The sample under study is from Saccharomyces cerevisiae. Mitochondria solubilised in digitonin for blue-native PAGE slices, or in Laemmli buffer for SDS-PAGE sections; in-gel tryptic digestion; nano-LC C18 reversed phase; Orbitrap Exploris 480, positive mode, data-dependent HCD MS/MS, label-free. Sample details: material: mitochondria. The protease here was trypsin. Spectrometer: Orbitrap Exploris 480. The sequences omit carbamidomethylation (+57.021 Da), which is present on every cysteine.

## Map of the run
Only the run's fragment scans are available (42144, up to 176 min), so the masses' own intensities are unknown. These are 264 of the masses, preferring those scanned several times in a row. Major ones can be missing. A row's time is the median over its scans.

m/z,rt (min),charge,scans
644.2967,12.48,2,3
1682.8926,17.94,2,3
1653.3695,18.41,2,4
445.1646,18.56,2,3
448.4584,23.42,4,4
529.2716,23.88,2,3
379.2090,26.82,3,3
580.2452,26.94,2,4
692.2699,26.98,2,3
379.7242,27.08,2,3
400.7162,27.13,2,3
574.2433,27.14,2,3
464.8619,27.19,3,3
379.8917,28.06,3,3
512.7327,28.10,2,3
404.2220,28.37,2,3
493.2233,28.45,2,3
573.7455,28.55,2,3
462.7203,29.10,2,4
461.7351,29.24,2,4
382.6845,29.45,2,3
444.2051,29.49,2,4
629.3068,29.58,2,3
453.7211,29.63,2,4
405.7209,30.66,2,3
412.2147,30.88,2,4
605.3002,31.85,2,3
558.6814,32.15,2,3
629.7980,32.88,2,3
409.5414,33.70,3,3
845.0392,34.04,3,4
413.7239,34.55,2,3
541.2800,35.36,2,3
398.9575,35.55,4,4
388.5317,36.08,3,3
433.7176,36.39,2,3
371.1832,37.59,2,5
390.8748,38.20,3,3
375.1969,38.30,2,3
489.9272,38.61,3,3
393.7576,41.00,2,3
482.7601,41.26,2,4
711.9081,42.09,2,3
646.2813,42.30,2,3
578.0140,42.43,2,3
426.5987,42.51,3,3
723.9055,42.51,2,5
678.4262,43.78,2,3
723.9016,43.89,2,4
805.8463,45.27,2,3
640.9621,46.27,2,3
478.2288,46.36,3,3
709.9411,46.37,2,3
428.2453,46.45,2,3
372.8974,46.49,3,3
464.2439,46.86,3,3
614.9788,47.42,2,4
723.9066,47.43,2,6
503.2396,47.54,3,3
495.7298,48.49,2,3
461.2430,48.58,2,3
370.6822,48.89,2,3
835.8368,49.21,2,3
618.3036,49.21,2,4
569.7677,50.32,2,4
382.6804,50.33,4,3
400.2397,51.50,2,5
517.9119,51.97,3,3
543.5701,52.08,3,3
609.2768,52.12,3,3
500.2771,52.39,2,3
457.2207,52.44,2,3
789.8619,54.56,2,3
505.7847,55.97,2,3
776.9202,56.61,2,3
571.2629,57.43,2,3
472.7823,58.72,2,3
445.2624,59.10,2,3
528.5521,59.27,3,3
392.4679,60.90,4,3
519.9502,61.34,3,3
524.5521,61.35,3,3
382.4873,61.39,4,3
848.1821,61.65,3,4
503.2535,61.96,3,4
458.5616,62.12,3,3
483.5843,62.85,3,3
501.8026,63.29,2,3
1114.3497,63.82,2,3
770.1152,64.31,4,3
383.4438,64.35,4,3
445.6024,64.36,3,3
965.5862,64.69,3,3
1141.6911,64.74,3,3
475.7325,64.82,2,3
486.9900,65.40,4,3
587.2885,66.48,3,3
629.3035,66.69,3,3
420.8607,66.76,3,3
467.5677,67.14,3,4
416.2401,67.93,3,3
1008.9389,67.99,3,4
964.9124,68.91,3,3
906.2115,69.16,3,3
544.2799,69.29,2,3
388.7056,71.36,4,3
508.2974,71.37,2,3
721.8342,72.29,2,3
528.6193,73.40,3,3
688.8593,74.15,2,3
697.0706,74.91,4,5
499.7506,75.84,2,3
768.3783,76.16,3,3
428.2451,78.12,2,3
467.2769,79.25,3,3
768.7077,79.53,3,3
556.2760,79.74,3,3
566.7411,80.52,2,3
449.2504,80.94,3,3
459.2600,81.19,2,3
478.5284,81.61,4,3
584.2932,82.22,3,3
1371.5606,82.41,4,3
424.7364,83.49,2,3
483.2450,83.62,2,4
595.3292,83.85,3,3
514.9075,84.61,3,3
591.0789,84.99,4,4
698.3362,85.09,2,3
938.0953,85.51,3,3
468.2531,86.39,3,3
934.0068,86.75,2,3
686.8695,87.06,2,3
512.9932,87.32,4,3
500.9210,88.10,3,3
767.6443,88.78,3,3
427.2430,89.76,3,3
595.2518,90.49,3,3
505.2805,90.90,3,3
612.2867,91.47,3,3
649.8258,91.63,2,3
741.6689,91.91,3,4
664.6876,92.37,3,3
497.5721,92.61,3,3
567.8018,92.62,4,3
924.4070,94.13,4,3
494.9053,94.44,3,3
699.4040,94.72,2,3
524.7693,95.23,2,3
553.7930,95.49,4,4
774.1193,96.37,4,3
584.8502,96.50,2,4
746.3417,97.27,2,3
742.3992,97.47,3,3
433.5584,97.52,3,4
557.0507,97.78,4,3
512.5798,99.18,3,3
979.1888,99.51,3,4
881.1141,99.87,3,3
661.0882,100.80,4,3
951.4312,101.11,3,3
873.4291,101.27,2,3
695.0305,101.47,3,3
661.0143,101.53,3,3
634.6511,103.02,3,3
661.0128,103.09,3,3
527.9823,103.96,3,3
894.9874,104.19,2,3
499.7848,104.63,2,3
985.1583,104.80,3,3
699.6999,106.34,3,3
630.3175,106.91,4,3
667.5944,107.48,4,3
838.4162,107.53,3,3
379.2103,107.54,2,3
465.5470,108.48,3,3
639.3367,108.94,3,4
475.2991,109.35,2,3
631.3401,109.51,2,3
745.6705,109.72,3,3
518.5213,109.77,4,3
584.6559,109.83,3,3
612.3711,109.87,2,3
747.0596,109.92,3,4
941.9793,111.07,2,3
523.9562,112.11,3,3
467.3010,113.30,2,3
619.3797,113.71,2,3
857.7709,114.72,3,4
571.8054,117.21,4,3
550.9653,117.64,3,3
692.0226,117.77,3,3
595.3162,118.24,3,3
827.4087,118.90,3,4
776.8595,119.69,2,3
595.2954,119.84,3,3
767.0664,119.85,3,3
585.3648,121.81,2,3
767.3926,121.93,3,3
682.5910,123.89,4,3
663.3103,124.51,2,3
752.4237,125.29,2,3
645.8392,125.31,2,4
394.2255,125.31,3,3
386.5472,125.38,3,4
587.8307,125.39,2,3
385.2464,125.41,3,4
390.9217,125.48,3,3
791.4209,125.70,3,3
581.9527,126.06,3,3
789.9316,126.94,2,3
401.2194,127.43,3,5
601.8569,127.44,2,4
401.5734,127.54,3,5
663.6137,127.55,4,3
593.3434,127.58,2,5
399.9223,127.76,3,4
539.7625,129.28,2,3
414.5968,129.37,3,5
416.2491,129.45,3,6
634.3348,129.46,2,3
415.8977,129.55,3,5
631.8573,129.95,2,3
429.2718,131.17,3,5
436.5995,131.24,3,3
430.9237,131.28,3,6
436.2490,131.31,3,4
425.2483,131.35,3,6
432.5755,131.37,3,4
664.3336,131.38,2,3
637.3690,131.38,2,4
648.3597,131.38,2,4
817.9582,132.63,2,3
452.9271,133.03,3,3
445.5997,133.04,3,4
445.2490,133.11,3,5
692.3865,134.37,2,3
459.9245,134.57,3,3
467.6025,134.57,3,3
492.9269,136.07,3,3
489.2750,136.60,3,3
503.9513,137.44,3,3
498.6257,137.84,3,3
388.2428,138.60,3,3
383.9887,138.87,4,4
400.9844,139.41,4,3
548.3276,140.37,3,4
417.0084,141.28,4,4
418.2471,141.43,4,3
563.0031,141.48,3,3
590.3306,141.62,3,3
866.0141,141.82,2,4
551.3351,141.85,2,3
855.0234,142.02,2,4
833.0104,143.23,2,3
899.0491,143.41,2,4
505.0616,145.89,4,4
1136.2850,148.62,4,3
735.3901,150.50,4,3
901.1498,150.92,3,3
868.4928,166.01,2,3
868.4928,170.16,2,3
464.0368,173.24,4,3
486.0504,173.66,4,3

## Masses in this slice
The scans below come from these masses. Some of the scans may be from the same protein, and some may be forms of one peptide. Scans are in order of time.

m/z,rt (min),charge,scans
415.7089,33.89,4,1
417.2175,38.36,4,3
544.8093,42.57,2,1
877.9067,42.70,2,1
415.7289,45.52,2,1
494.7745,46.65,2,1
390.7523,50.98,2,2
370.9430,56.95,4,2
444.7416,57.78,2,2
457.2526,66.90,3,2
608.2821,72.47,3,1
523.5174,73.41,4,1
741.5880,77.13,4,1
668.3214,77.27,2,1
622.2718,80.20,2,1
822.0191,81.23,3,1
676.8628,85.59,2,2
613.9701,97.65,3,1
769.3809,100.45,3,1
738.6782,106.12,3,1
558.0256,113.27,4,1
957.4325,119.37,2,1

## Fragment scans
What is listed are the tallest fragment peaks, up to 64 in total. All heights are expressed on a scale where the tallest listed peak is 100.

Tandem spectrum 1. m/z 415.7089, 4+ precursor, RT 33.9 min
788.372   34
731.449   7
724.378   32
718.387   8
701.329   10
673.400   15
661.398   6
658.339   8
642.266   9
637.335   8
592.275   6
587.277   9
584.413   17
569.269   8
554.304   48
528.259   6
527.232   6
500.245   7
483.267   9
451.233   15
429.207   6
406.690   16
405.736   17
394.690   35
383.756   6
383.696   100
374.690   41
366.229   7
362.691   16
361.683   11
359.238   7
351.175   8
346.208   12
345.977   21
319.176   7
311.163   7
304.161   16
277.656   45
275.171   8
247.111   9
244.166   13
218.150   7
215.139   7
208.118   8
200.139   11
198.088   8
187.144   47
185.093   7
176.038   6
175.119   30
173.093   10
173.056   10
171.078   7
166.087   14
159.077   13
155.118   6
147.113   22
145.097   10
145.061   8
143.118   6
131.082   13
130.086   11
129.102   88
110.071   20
Ions assigned:
- 110.071: imm H
- 129.102: y1-18
- 130.086: y1-17
- 147.113: y1
- 200.139: b2
- 218.150: y2
- 275.171: y3
- 277.656: y6^2+
- 319.176: y7-64^2+
- 346.208: y4
- 351.175: y7^2+
- 362.691: y8-64^2+
- 394.690: y8^2+
- 451.233: y9^2+
- 483.267: y5
- 500.245: b6
- 554.304: y6
- 569.269: b7-18
- 587.277: b7
- 724.378: y8-64
- 788.372: y8
Match: AKN(deam)GAGSATLSM(ox)AHAGAK 90%
Source protein: Malate dehydrogenase, mitochondrial (MDH1, P17505)

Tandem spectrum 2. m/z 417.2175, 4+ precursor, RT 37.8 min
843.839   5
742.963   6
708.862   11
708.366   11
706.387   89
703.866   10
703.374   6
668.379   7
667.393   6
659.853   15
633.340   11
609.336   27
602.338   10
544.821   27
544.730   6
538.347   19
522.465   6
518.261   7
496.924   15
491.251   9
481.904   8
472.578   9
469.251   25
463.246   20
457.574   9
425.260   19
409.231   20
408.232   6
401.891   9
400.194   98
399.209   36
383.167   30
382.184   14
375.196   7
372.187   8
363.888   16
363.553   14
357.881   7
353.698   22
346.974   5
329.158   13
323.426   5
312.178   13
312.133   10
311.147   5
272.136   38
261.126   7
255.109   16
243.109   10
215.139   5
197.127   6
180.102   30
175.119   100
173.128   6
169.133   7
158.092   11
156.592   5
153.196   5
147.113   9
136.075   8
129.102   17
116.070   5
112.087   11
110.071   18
Ions assigned:
- 110.071: imm H
- 112.087: imm R-17
- 156.592: y2^2+
- 158.092: y1-17
- 175.119: y1
- 197.127: b2-64
- 261.126: b2
- 312.178: y2
- 363.553: y8^3+
- 363.888: y8^3+ iso1
- 401.891: y9^3+
- 408.232: y3-17
- 425.260: y3
- 469.251: y11^3+
- 518.261: y12^3+
- 538.347: y4
- 544.821: y8^2+
- 602.338: y9^2+
- 659.853: y10^2+
- 667.393: y5
- 703.374: y11^2+
Match: LM(ox)SDDKRHELIHR 99%
Source protein: Malate dehydrogenase, mitochondrial (MDH1, P17505)

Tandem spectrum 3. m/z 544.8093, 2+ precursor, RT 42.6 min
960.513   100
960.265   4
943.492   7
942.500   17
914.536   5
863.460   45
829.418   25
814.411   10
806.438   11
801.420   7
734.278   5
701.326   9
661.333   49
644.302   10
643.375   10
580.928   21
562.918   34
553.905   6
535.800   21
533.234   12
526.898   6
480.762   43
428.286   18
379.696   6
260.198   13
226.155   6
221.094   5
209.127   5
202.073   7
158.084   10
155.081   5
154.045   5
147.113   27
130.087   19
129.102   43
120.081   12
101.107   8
Ions assigned:
- 101.107: a1
- 129.102: y1-18
- 130.087: y1-17
- 147.113: y1
- 155.081: internal PG
- 209.127: b2-17
- 221.094: internal GY
- 226.155: b2
- 260.198: y2
- 379.696: b7^2+
- 428.286: y4
- 480.762: y9^2+
- 533.234: internal PGYTN
- 535.800: parent-18^2+
- 643.375: y6
- 644.302: b6-17
- 661.333: b6
- 801.420: a8
- 806.438: y7
- 829.418: b8
- 863.460: y8
- 942.500: b9
- 943.492: y9-17
- 960.513: y9
Match: KPGYTNPALK 99%
Source protein: Mitochondrial import inner membrane translocase subunit TIM54 (TIM54, P47045)

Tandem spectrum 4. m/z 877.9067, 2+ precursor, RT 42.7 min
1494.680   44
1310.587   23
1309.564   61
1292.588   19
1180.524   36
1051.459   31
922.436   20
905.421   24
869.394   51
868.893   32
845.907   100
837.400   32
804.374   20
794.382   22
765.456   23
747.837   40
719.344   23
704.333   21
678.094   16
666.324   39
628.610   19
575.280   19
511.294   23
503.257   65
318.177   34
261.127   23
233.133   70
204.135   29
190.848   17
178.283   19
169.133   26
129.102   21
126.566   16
Ions assigned:
- 129.102: y1-18
- 204.135: y2
- 233.133: a2
- 261.127: b2
- 318.177: y3
- 503.257: y5
- 575.280: b5
- 666.324: y6
- 704.333: b6
- 719.344: y12^2+
- 747.837: y13^2+
- 794.382: y7
- 804.374: y14^2+
- 845.907: parent-64^2+
- 868.893: parent-18^2+
- 869.394: parent-17^2+
- 905.421: y8-17
- 922.436: y8
- 1180.524: y10
- 1309.564: b11
- 1494.680: y13
Match: M(ox)LGKEEEQQYGQNGK 99%
Source protein: PUP1 protein homolog (YIL077C, P40508)

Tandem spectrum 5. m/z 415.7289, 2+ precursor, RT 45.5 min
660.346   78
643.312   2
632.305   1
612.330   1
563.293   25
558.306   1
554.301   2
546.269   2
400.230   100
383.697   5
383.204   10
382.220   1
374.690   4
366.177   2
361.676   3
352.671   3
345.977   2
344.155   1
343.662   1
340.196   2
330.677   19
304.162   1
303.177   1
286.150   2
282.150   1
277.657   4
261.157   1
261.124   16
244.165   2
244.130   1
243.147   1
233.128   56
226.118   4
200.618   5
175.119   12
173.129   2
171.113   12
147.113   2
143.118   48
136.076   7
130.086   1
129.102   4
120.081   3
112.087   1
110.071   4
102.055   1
Ions assigned:
- 112.087: imm R-17
- 136.076: imm Y
- 143.118: a2
- 171.113: b2
- 175.119: y1
- 226.118: internal PQ
- 233.128: internal PY-28
- 261.124: internal PY
- 282.150: y4^2+
- 286.150: y2-17
- 303.177: y2
- 330.677: y5^2+
- 382.220: y3-18
- 383.204: y3-17
- 400.230: y3
- 546.269: y4-17
- 563.293: y4
- 660.346: y5
Match: AVPYPQR 90%
Source protein: Beta-casein (CSN2, P02666, Bos taurus), a common contaminant

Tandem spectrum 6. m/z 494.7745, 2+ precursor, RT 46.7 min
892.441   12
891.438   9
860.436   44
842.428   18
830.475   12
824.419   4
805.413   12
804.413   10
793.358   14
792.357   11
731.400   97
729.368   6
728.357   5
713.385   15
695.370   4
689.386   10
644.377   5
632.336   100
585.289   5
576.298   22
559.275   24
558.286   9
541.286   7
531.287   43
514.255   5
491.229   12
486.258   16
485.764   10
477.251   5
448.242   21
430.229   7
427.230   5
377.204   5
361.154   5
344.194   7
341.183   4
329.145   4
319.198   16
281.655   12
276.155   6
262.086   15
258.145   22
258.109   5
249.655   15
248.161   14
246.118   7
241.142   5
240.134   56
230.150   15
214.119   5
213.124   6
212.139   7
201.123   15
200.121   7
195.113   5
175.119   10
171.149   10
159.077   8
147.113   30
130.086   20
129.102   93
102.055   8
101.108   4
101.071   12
Ions assigned:
- 101.108: imm K
- 102.055: a1
- 129.102: y1-18
- 130.086: y1-17
- 147.113: y1
- 230.150: a2
- 240.134: b2-18
- 248.161: y2
- 258.145: b2
- 341.183: b3-18
- 377.204: y3
- 485.764: parent-18^2+
- 486.258: parent-17^2+
- 713.385: y6-18
- 731.400: y6
- 824.419: b7-18
- 842.428: b7
Match: EKTPRETK 50% / something unlisted 50%
Source protein: Polyphosphoinositide phosphatase (FIG4, P42837), if the peptide is right
Probable second peptide in the scan: TKNM(ox)VSDIQEATK (3+), giving y3 319.198, b3 344.194, y4 448.242, b4 491.229, y5 576.298, y6 689.386, b7 792.357, y7 804.413, y8 891.438

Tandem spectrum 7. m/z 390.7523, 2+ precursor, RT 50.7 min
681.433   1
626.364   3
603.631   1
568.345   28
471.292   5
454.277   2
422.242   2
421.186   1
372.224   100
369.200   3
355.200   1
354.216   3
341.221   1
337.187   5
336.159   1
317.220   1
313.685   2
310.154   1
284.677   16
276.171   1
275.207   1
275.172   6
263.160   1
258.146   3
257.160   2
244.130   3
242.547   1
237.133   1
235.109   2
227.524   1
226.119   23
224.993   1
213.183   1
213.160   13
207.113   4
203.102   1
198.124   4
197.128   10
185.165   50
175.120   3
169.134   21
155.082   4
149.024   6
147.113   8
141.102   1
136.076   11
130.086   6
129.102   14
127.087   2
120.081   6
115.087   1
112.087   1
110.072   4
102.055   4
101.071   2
Ions assigned:
- 101.071: imm Q
- 129.102: y1-18
- 130.086: y1-17
- 147.113: y1
- 169.134: internal PV-28
- 185.165: a2
- 197.128: internal PV
- 198.124: internal PQ-28
- 213.160: b2
- 226.119: internal PQ
- 257.160: y2-18
- 258.146: y2-17
- 275.172: y2
- 284.677: y5^2+
- 341.221: y6^2+
- 354.216: y3-18
- 355.200: y3-17
- 372.224: y3
- 422.242: internal PVPQ
- 471.292: y4
- 568.345: y5
- 681.433: y6
Match: VLPVPQK 99%
Source protein: Beta-casein (CSN2, P02666, Bos taurus), a common contaminant

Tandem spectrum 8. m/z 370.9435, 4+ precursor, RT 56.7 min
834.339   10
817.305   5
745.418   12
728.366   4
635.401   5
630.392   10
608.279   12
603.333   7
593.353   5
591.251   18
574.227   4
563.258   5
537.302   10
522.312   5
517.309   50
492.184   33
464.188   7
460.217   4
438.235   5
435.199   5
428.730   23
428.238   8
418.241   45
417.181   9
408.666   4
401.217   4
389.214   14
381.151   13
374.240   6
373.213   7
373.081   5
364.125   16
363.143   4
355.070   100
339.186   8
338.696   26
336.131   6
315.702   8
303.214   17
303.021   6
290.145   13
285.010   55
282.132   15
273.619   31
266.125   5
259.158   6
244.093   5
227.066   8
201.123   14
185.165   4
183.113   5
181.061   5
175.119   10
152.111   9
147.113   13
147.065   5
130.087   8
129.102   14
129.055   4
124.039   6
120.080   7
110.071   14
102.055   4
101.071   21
Ions assigned:
- 101.071: a1
- 110.071: imm H
- 129.102: y1-18
- 130.087: y1-17
- 147.113: y1
- 152.111: y2^2+
- 227.066: b2-17
- 244.093: b2
- 259.158: y4^2+
- 266.125: internal HQ
- 303.214: y2
- 315.702: y5^2+
- 363.143: b3-18
- 364.125: b3-17
- 373.213: y6^2+
- 381.151: b3
- 401.217: y3-17
- 417.181: b7-18^2+
- 418.241: y3
- 428.238: y7-18^2+
- 428.730: y7-17^2+
- 492.184: b4-17
- 517.309: y4
- 591.251: b5-17
- 608.279: b5
- 630.392: y5
- 745.418: y6
- 834.339: b7-17
Match: QDHQVQDLVDRK 99%
Source protein: MICOS complex subunit MIC12 (MIC12, P38341)

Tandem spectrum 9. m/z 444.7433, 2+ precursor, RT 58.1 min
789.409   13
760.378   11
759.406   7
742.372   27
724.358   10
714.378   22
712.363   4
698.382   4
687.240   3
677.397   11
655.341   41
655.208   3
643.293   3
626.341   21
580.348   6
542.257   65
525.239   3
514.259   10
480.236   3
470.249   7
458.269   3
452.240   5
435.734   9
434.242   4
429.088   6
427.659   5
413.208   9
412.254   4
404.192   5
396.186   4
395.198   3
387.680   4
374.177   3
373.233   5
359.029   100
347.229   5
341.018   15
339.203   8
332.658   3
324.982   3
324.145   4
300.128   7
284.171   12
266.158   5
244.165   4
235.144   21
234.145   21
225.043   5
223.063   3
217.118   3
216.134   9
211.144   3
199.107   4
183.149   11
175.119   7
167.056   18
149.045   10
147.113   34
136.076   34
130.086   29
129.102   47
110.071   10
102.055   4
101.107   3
Ions assigned:
- 101.107: imm K
- 102.055: imm E
- 129.102: y1-18
- 130.086: y1-17
- 147.113: y1
- 216.134: y2-18
- 217.118: y2-17
- 234.145: y2
- 300.128: b2
- 347.229: y3
- 373.233: y6^2+
- 396.186: b3-17
- 435.734: parent-18^2+
- 514.259: a4
- 542.257: b4
- 655.341: b5
- 714.378: a6
- 724.358: b6-18
- 742.372: b6
Match: (fo)-DRLELSK 85% / something unlisted 15%
Source protein: PUP1 protein homolog (YIL077C, P40508)

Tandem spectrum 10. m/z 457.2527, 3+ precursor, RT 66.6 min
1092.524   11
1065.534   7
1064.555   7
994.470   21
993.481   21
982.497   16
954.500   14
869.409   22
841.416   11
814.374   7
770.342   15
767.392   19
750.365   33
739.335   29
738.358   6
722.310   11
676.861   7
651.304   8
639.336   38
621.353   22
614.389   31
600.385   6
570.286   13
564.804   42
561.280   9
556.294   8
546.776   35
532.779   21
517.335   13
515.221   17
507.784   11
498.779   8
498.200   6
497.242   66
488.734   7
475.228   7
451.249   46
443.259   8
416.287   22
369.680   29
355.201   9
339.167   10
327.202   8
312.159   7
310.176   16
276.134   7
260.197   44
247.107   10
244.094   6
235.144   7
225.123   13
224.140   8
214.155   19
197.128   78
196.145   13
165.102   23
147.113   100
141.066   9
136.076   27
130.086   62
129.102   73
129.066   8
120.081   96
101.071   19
Ions assigned:
- 101.071: a1
- 129.102: y1-18
- 130.086: y1-17
- 147.113: y1
- 214.155: a2
- 224.140: b2-18
- 225.123: b2-17
- 244.094: internal NE
- 260.197: y2
- 339.167: b3-17
- 355.201: internal PTGV
- 369.680: b6-18^2+
- 416.287: y4
- 443.259: y8^2+
- 451.249: parent-18^3+
- 497.242: b9-18^2+
- 498.779: y9-18^2+
- 507.784: y9^2+
- 515.221: internal NERD
- 517.335: y5
- 546.776: b10-18^2+
- 556.294: y10-17^2+
- 564.804: y10^2+
- 614.389: y6
- 621.353: y11^2+
- 738.358: b6-18
- 739.335: b6-17
- 993.481: b9-18
- 994.470: b9-17
Match: QLNERDPTGVLK 99%
Source protein: PUP1 protein homolog (YIL077C, P40508)

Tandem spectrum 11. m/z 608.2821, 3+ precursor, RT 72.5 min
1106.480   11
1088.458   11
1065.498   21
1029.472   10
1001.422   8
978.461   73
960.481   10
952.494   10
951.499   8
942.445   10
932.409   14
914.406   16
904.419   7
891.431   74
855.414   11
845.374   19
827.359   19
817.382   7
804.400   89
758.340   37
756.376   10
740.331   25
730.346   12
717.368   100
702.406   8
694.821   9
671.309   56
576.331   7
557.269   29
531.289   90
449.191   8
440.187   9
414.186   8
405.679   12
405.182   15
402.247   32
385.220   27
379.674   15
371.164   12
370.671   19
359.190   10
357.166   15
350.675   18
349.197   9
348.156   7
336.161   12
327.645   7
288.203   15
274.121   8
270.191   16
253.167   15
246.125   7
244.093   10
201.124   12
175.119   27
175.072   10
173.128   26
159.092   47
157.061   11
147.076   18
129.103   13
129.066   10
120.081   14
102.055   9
Ions assigned:
- 102.055: imm E
- 147.076: internal SS-28
- 157.061: internal SS-18
- 159.092: imm W
- 175.072: internal SS
- 175.119: y1
- 244.093: internal EN
- 246.125: internal SW-28
- 253.167: b2-17
- 270.191: b2
- 274.121: internal SW
- 288.203: y2
- 327.645: b6-17^2+
- 336.161: b6^2+
- 350.675: y5-17^2+
- 359.190: y5^2+
- 370.671: b7-18^2+
- 371.164: b7-17^2+
- 379.674: b7^2+
- 385.220: b3
- 402.247: y3
- 414.186: b8-18^2+
- 531.289: y4
- 557.269: b5
- 671.309: b6
- 717.368: y5
- 730.346: a7
- 740.331: b7-18
- 758.340: b7
- 804.400: y6
- 817.382: a8
- 827.359: b8-18
- 845.374: b8
- 891.431: y7
- 904.419: a9
- 914.406: b9-18
- 932.409: b9
- 978.461: y8
- 1001.422: b10-18
- 1065.498: y9
- 1088.458: b11-18
- 1106.480: b11
Match: IRN(deam)GDNSSSSSWENIR 90%
Source protein: PUP1 protein homolog (YIL077C, P40508)

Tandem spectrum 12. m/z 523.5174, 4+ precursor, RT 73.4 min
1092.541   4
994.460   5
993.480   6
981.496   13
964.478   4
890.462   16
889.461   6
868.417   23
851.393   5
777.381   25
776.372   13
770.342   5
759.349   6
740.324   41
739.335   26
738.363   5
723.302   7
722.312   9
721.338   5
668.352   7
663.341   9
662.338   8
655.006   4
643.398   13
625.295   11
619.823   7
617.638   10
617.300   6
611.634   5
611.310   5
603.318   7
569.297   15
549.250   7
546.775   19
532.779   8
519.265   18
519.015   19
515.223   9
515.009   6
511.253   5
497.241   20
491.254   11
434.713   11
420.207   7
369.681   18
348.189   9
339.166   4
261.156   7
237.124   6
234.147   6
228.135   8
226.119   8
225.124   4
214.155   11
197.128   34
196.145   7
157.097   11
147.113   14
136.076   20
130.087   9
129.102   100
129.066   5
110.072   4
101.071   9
Ions assigned:
- 101.071: a1
- 129.102: y1-18
- 130.087: y1-17
- 136.076: imm Y
- 147.113: y1
- 157.097: internal GV
- 214.155: a2
- 225.124: b2-17
- 228.135: internal LN
- 261.156: y2
- 339.166: b3-17
- 348.189: y3
- 369.681: b6-18^2+
- 434.713: y7^2+
- 491.254: y8^2+
- 497.241: b9-18^2+
- 511.253: y4
- 515.223: internal NERD
- 519.015: parent-18^4+
- 519.265: parent-17^4+
- 546.775: b10-18^2+
- 569.297: y10^2+
- 603.318: b11-18^2+
- 611.310: y11-17^2+
- 617.300: y16^3+
- 617.638: y16^3+ iso1
- 619.823: y11^2+
- 625.295: y5
- 655.006: y17^3+
- 668.352: y12^2+
- 722.312: y6-18
- 723.302: y6-17
- 738.363: b6-18
- 739.335: b6-17
- 740.324: y6
- 851.393: y7-17
- 868.417: y7
- 964.478: y8-17
- 981.496: y8
- 993.480: b9-18
- 994.460: b9-17
- 1092.541: b10-18
Match: QLNERDPTGVLKDNYSNK 99%
Source protein: PUP1 protein homolog (YIL077C, P40508)

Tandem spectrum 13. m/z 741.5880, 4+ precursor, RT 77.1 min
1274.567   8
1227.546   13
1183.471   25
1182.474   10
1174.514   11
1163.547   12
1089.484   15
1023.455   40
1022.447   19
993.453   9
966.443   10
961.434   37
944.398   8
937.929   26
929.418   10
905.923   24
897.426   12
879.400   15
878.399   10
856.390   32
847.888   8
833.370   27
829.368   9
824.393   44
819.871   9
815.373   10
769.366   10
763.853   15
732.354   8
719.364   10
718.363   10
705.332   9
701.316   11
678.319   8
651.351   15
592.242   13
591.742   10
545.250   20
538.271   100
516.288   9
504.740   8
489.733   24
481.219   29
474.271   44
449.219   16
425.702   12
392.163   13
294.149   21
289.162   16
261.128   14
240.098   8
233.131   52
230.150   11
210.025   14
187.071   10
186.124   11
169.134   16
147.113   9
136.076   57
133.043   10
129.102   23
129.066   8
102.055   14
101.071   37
Ions assigned:
- 101.071: imm Q
- 102.055: imm E
- 129.102: y1-18
- 136.076: imm Y
- 147.113: y1
- 233.131: a2
- 261.128: b2
- 481.219: b8^2+
- 545.250: b9^2+
- 678.319: y11^2+
- 763.853: y13^2+
- 815.373: b7-18
- 833.370: b7
- 847.888: y15-17^2+
- 856.390: y15^2+
- 897.426: b16^2+
- 929.418: y16-17^2+
- 937.929: y16^2+
- 944.398: b8-17
- 961.434: b8
- 993.453: y17-17^2+
- 1022.447: y8-17
- 1089.484: b9
- 1227.546: y10
Match: M(ox)LGKEEEQQYGQNGKGMENELPFM(diox)K 30% / M(ox)LGKEEEQQYGQNGKGM(diox)ENELPFMK 5% / something unlisted 65%
Source protein: PUP1 protein homolog (YIL077C, P40508), if the peptide is right

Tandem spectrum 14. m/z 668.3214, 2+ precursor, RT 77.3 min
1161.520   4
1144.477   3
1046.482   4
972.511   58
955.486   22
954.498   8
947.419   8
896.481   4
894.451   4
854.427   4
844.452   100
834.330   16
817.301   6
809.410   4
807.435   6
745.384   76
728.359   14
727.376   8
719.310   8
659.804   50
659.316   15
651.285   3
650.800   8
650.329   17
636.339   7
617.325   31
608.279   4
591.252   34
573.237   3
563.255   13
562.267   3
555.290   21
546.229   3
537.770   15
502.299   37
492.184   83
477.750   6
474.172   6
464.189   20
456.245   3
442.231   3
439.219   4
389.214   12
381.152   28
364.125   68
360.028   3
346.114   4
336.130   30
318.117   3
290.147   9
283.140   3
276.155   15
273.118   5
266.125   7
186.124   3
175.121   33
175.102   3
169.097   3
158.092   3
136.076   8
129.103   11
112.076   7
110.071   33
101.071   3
Ions assigned:
- 101.071: imm Q
- 110.071: imm H
- 158.092: y1-17
- 175.121: y1
- 266.125: internal HQ
- 273.118: y2-17
- 290.147: y2
- 336.130: a3
- 346.114: b3-18
- 364.125: b3
- 381.152: internal DHQ
- 389.214: y3
- 456.245: internal VQDL
- 464.189: a4
- 474.172: b4-18
- 477.750: y8-18^2+
- 492.184: b4
- 502.299: y4
- 555.290: y9^2+
- 563.255: a5
- 573.237: b5-18
- 591.252: b5
- 617.325: y5
- 659.316: parent-18^2+
- 659.804: parent-17^2+
- 719.310: b6
- 727.376: y6-18
- 728.359: y6-17
- 745.384: y6
- 834.330: b7
- 844.452: y7
- 947.419: b8
- 954.498: y8-18
- 955.486: y8-17
- 972.511: y8
- 1046.482: b9
- 1161.520: b10
Match: (pyro)-QDHQVQDLVDR 90%
Source protein: MICOS complex subunit MIC12 (MIC12, P38341)

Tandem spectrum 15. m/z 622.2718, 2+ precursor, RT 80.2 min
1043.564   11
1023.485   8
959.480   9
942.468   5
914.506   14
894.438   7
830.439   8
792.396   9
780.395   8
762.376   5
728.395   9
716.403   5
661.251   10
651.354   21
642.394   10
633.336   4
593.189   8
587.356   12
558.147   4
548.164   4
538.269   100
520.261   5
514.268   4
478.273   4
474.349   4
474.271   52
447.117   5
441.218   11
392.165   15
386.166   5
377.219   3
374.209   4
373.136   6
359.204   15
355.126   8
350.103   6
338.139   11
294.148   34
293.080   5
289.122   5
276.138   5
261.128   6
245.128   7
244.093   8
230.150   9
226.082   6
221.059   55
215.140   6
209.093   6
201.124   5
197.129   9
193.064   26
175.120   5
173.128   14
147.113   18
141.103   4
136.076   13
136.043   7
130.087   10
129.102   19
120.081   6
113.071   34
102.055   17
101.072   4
Ions assigned:
- 102.055: imm E
- 120.081: imm F
- 129.102: y1-18
- 130.087: y1-17
- 147.113: y1
- 193.064: a2
- 221.059: b2
- 226.082: internal EN-18
- 230.150: y2-64
- 244.093: internal EN
- 245.128: internal PF
- 276.138: y2-18
- 293.080: internal M(diox)E
- 294.148: y2
- 350.103: b3
- 355.126: internal ENE-18
- 373.136: internal ENE
- 377.219: y3-64
- 392.165: internal PFM(ox)
- 441.218: y3
- 447.117: b4-17
- 474.271: y4-64
- 520.261: y4-18
- 538.269: y4
- 587.356: y5-64
- 593.189: b5
- 651.354: y5
- 716.403: y6-64
- 780.395: y6
- 830.439: y7-64
- 894.438: y7
- 959.480: y8-64
- 1023.485: y8
Match: GM(diox)ENELPFM(ox)K 85% / something unlisted 15%
Source protein: PUP1 protein homolog (YIL077C, P40508)

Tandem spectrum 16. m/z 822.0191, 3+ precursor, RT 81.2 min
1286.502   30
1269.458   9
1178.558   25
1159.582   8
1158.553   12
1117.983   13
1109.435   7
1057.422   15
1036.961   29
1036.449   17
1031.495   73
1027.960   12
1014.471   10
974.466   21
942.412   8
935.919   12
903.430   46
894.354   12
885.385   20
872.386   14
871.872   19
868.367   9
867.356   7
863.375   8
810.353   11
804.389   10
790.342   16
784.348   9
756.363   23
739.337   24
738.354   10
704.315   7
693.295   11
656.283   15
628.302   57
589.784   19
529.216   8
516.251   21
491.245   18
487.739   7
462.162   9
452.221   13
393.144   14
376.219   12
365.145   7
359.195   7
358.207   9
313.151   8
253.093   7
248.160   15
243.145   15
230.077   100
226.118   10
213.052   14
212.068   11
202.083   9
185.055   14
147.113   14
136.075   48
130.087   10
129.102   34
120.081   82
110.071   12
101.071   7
Ions assigned:
- 101.071: imm Q
- 110.071: imm H
- 120.081: imm F
- 129.102: y1-18
- 130.087: y1-17
- 136.075: imm Y
- 147.113: y1
- 202.083: a2
- 212.068: b2-18
- 213.052: b2-17
- 230.077: b2
- 243.145: internal NK
- 248.160: y2
- 253.093: internal HD
- 358.207: y3-18
- 359.195: y3-17
- 365.145: a3
- 376.219: y3
- 393.144: b3
- 452.221: y7^2+
- 462.162: b4-18
- 487.739: y8^2+
- 491.245: y4
- 516.251: y9^2+
- 529.216: b9^2+
- 589.784: y10^2+
- 628.302: y5
- 704.315: y12^2+
- 738.354: y6-18
- 739.337: y6-17
- 756.363: y6
- 790.342: y14^2+
- 867.356: b7-18
- 871.872: y15^2+
- 885.385: b7
- 903.430: y7
- 935.919: y16^2+
- 974.466: y8
- 1014.471: y9-17
- 1027.960: y18-17^2+
- 1031.495: y9
- 1036.449: y18^2+
- 1057.422: b9
- 1117.983: y19^2+
- 1178.558: y10
- 1269.458: b11-17
- 1286.502: b11
Match: DNYSNKYGDNDFGAFQHDQTK 99%
Source protein: PUP1 protein homolog (YIL077C, P40508)

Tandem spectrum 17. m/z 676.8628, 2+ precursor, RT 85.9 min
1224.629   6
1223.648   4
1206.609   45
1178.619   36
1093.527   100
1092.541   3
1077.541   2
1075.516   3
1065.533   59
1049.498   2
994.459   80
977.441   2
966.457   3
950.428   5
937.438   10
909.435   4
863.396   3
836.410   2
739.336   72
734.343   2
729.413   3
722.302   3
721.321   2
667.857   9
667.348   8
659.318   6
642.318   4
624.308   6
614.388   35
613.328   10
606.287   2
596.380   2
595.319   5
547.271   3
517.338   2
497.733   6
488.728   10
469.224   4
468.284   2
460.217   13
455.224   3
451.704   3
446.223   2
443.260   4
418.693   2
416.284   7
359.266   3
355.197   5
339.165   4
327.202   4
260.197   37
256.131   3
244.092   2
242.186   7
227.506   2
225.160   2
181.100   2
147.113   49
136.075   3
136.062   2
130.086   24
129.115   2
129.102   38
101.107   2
Against scan 10, the neutral mass is about 17.03 Da lighter. The peaks in common include that scan's y1, y2, y4, y5, y6 and y8^2+.
Ions assigned:
- 101.107: imm K
- 129.102: y1-18
- 129.115: imm R
- 130.086: y1-17
- 147.113: y1
- 242.186: y2-18
- 244.092: internal NE
- 256.131: internal PTG
- 260.197: y2
- 339.165: b3
- 355.197: internal PTGV
- 359.266: y3
- 416.284: y4
- 418.693: b7^2+
- 443.260: y8^2+
- 460.217: b8-18^2+
- 468.284: internal PTGVL
- 469.224: b8^2+
- 488.728: b9-18^2+
- 497.733: b9^2+
- 517.338: y5
- 547.271: b10^2+
- 596.380: y6-18
- 614.388: y6
- 624.308: b5
- 667.857: parent-18^2+
- 721.321: b6-18
- 722.302: b6-17
- 729.413: y7
- 739.336: b6
- 937.438: b8
- 977.441: b9-17
- 994.459: b9
- 1065.533: a10
- 1075.516: b10-18
- 1093.527: b10
- 1178.619: a11
- 1206.609: b11
Match: (pyro)-QLNERDPTGVLK 99%
Source protein: PUP1 protein homolog (YIL077C, P40508)

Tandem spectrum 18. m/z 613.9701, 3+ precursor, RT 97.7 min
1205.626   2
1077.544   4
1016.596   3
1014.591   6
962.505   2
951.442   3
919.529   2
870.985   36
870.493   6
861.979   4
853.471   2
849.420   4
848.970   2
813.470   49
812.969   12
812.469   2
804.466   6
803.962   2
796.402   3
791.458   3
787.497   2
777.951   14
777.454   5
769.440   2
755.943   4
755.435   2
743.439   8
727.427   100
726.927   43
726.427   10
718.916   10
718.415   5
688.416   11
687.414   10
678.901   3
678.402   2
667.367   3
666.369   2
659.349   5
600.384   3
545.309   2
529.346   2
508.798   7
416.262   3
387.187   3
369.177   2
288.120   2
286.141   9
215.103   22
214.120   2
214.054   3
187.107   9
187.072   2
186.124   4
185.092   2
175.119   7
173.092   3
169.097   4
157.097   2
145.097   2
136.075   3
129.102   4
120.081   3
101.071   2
Ions assigned:
- 101.071: imm Q
- 175.119: y1
- 185.092: b2-64
- 416.262: y3
- 545.309: y4
- 659.349: y5
- 796.402: y13^2+
- 849.420: y6
- 962.505: y7
- 1077.544: y8
- 1205.626: y9
Match: TM(ox)GESIKDIW(kyn)NEQIR 40% / something unlisted 60%
Source protein: MICOS complex subunit MIC12 (MIC12, P38341), if the peptide is right

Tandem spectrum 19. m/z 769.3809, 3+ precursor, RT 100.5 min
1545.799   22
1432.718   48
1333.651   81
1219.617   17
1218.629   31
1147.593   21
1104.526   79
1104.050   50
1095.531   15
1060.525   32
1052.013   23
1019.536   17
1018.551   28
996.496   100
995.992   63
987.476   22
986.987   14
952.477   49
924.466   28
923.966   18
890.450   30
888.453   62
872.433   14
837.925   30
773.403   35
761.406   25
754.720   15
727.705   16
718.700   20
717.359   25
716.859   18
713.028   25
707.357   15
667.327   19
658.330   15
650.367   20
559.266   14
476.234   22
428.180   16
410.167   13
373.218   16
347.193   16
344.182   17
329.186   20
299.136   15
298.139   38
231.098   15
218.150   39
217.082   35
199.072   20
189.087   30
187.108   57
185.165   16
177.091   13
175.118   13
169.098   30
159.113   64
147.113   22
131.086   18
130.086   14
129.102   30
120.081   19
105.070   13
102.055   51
Ions assigned:
- 102.055: imm E
- 129.102: y1-18
- 130.086: y1-17
- 147.113: y1
- 159.113: a2
- 169.098: b2-18
- 187.108: b2
- 189.087: internal SE-28
- 199.072: internal SE-18
- 217.082: internal SE
- 218.150: y2
- 231.098: internal TE
- 298.139: b3-18
- 329.186: y3-18
- 344.182: internal TEL
- 347.193: y3
- 476.234: y4
- 658.330: y12-18^2+
- 667.327: y12^2+
- 716.859: y13^2+
- 717.359: y13^2+ iso1
- 761.406: y7
- 773.403: y14^2+
- 837.925: y15^2+
- 872.433: y8-18
- 888.453: y16^2+
- 890.450: y8
- 923.966: y17^2+
- 924.466: y17^2+ iso1
- 952.477: y18^2+
- 986.987: y19-18^2+
- 987.476: y19-17^2+
- 995.992: y19^2+
- 996.496: y19^2+ iso1
- 1018.551: y9
- 1052.013: y20-17^2+
- 1060.525: y20^2+
- 1095.531: y21-17^2+
- 1104.050: y21^2+
- 1147.593: y10
- 1218.629: y11
- 1333.651: y12
- 1432.718: y13
- 1545.799: y14
Match: VSESGATELVDAEKETALEEAK 99%
Source protein: Mitochondrial import inner membrane translocase subunit TIM54 (TIM54, P47045)

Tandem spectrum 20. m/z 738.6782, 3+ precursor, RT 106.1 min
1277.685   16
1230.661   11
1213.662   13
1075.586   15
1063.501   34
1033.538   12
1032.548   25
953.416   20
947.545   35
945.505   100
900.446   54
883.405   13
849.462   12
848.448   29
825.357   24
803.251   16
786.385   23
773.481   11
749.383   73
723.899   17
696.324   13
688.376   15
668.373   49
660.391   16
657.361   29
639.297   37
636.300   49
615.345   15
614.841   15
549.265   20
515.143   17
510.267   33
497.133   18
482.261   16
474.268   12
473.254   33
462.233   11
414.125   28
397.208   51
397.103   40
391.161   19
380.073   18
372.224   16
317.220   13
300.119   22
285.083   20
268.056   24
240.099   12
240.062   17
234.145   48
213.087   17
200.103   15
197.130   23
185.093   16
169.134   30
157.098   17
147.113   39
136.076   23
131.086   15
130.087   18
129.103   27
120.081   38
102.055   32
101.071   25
Ions assigned:
- 101.071: imm Q
- 102.055: imm E
- 129.103: y1-18
- 130.087: y1-17
- 147.113: y1
- 157.098: a2
- 185.093: b2
- 300.119: b3
- 397.208: internal PIEG
- 462.233: y3
- 473.254: y8^2+
- 549.265: y4
- 636.300: y5
- 639.297: b6
- 696.324: b7
- 749.383: y6
- 825.357: b8
- 848.448: y7
- 945.505: y8
- 953.416: b9
- 1032.548: y9
Match: SPDPIEGEQNDSPVLSSWEK 99%
Source protein: PUP1 protein homolog (YIL077C, P40508)

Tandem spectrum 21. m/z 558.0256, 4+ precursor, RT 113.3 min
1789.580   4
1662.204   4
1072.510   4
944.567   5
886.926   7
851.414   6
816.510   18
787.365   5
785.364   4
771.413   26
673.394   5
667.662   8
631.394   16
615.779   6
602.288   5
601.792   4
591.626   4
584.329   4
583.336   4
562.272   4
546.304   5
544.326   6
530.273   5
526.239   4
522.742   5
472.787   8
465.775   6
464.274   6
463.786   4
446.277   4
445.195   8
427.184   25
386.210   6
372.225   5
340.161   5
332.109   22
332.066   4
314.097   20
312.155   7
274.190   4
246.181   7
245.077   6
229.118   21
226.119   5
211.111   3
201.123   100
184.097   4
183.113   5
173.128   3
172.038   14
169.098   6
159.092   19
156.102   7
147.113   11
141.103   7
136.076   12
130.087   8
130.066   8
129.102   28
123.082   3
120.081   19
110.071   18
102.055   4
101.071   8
Ions assigned:
- 101.071: imm Q
- 102.055: imm E
- 129.102: y1-18
- 130.087: y1-17
- 147.113: y1
- 159.092: imm W
- 201.123: a2
- 211.111: b2-18
- 229.118: b2
- 246.181: y2
- 340.161: internal PQN
- 386.210: y6^2+
- 526.239: internal WPQN
- 546.304: y4
- 591.626: y14^3+
- 667.662: y16^3+
- 771.413: y6
- 787.365: y12^2+
- 851.414: y13^2+
- 886.926: y14^2+
- 1072.510: y8
Match: DIDLAKDEEKDWPQNWVK 99%
Source protein: Mitochondrial import inner membrane translocase subunit TIM54 (TIM54, P47045)

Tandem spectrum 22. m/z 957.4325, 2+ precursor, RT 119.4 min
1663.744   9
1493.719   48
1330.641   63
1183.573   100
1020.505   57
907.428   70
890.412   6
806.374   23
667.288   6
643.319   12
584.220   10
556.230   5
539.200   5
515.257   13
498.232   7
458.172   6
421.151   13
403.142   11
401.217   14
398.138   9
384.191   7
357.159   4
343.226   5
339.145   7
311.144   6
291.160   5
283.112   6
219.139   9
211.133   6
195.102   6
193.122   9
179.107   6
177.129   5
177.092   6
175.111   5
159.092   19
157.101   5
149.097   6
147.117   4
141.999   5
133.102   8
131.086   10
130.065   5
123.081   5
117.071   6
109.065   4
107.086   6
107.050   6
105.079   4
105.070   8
Ions assigned:
- 159.092: imm W
- 384.191: y3-17
- 398.138: internal SM(ox)Y
- 401.217: y3
- 403.142: b3-18
- 421.151: b3
- 458.172: internal M(ox)YF
- 498.232: y4-17
- 515.257: y4
- 584.220: b4
- 643.319: y5
- 667.288: b5-64
- 806.374: y6
- 890.412: y7-17
- 907.428: y7
- 1020.505: y8
- 1183.573: y9
- 1330.641: y10
- 1493.719: y11
Match: WSM(ox)YFYITYQNPER 99%
Source protein: PUP1 protein homolog (YIL077C, P40508)

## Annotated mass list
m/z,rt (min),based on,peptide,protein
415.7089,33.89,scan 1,AKN(deam)GAGSATLSM(ox)AHAGAK,MDH1
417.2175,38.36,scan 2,LM(ox)SDDKRHELIHR,MDH1
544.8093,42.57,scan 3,KPGYTNPALK,TIM54
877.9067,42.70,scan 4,M(ox)LGKEEEQQYGQNGK,YIL077C
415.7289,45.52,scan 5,AVPYPQR,"CSN2 of Bos taurus, a contaminant"
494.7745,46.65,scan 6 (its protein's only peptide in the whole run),EKTPRETK (uncertain),"FIG4, if the peptide is right (rests on one peptide)"
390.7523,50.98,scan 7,VLPVPQK,"CSN2 of Bos taurus, a contaminant"
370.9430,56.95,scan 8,QDHQVQDLVDRK,MIC12
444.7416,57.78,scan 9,(fo)-DRLELSK,YIL077C
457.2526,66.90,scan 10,QLNERDPTGVLK,YIL077C
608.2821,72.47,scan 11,IRN(deam)GDNSSSSSWENIR,YIL077C
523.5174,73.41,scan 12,QLNERDPTGVLKDNYSNK,YIL077C
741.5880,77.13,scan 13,M(ox)LGKEEEQQYGQNGKGMENELPFM(diox)K (only a guess),"YIL077C, if the peptide is right"
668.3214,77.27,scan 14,(pyro)-QDHQVQDLVDR,MIC12
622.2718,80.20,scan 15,GM(diox)ENELPFM(ox)K,YIL077C
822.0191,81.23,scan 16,DNYSNKYGDNDFGAFQHDQTK,YIL077C
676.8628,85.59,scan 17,(pyro)-QLNERDPTGVLK,YIL077C
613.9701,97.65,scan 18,TM(ox)GESIKDIW(kyn)NEQIR (only a guess),"MIC12, if the peptide is right"
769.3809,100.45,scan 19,VSESGATELVDAEKETALEEAK,TIM54
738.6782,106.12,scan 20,SPDPIEGEQNDSPVLSSWEK,YIL077C
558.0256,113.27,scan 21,DIDLAKDEEKDWPQNWVK,TIM54
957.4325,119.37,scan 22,WSM(ox)YFYITYQNPER,YIL077C

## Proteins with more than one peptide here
- Scans 1 and 2: 2 peptides of Malate dehydrogenase, mitochondrial (MDH1, P17505). These scans cover residues 211-223 and 234-251 of its 334 residues.
- Scans 3, 19 and 21: 3 peptides of Mitochondrial import inner membrane translocase subunit TIM54 (TIM54, P47045). These scans cover residues 15-24, 289-310 and 423-440 of its 478 residues.
- Scans 4, 9, 10, 11, 12, 15, 16, 17, 20 and 22: 9 peptides of PUP1 protein homolog (YIL077C, P40508). These scans cover residues 1-25, 50-56, 122-154, 177-190 and 230-265 of its 320 residues. Scan 13 may belong here too.
- Scans 5 and 7: 2 peptides of Beta-casein (CSN2, P02666, Bos taurus), a common contaminant. These scans cover residues 185-198 of its 224 residues.
- Scans 8 and 14: 2 peptides of MICOS complex subunit MIC12 (MIC12, P38341). These scans cover residues 45-56 of its 106 residues. Scan 18 may belong here too.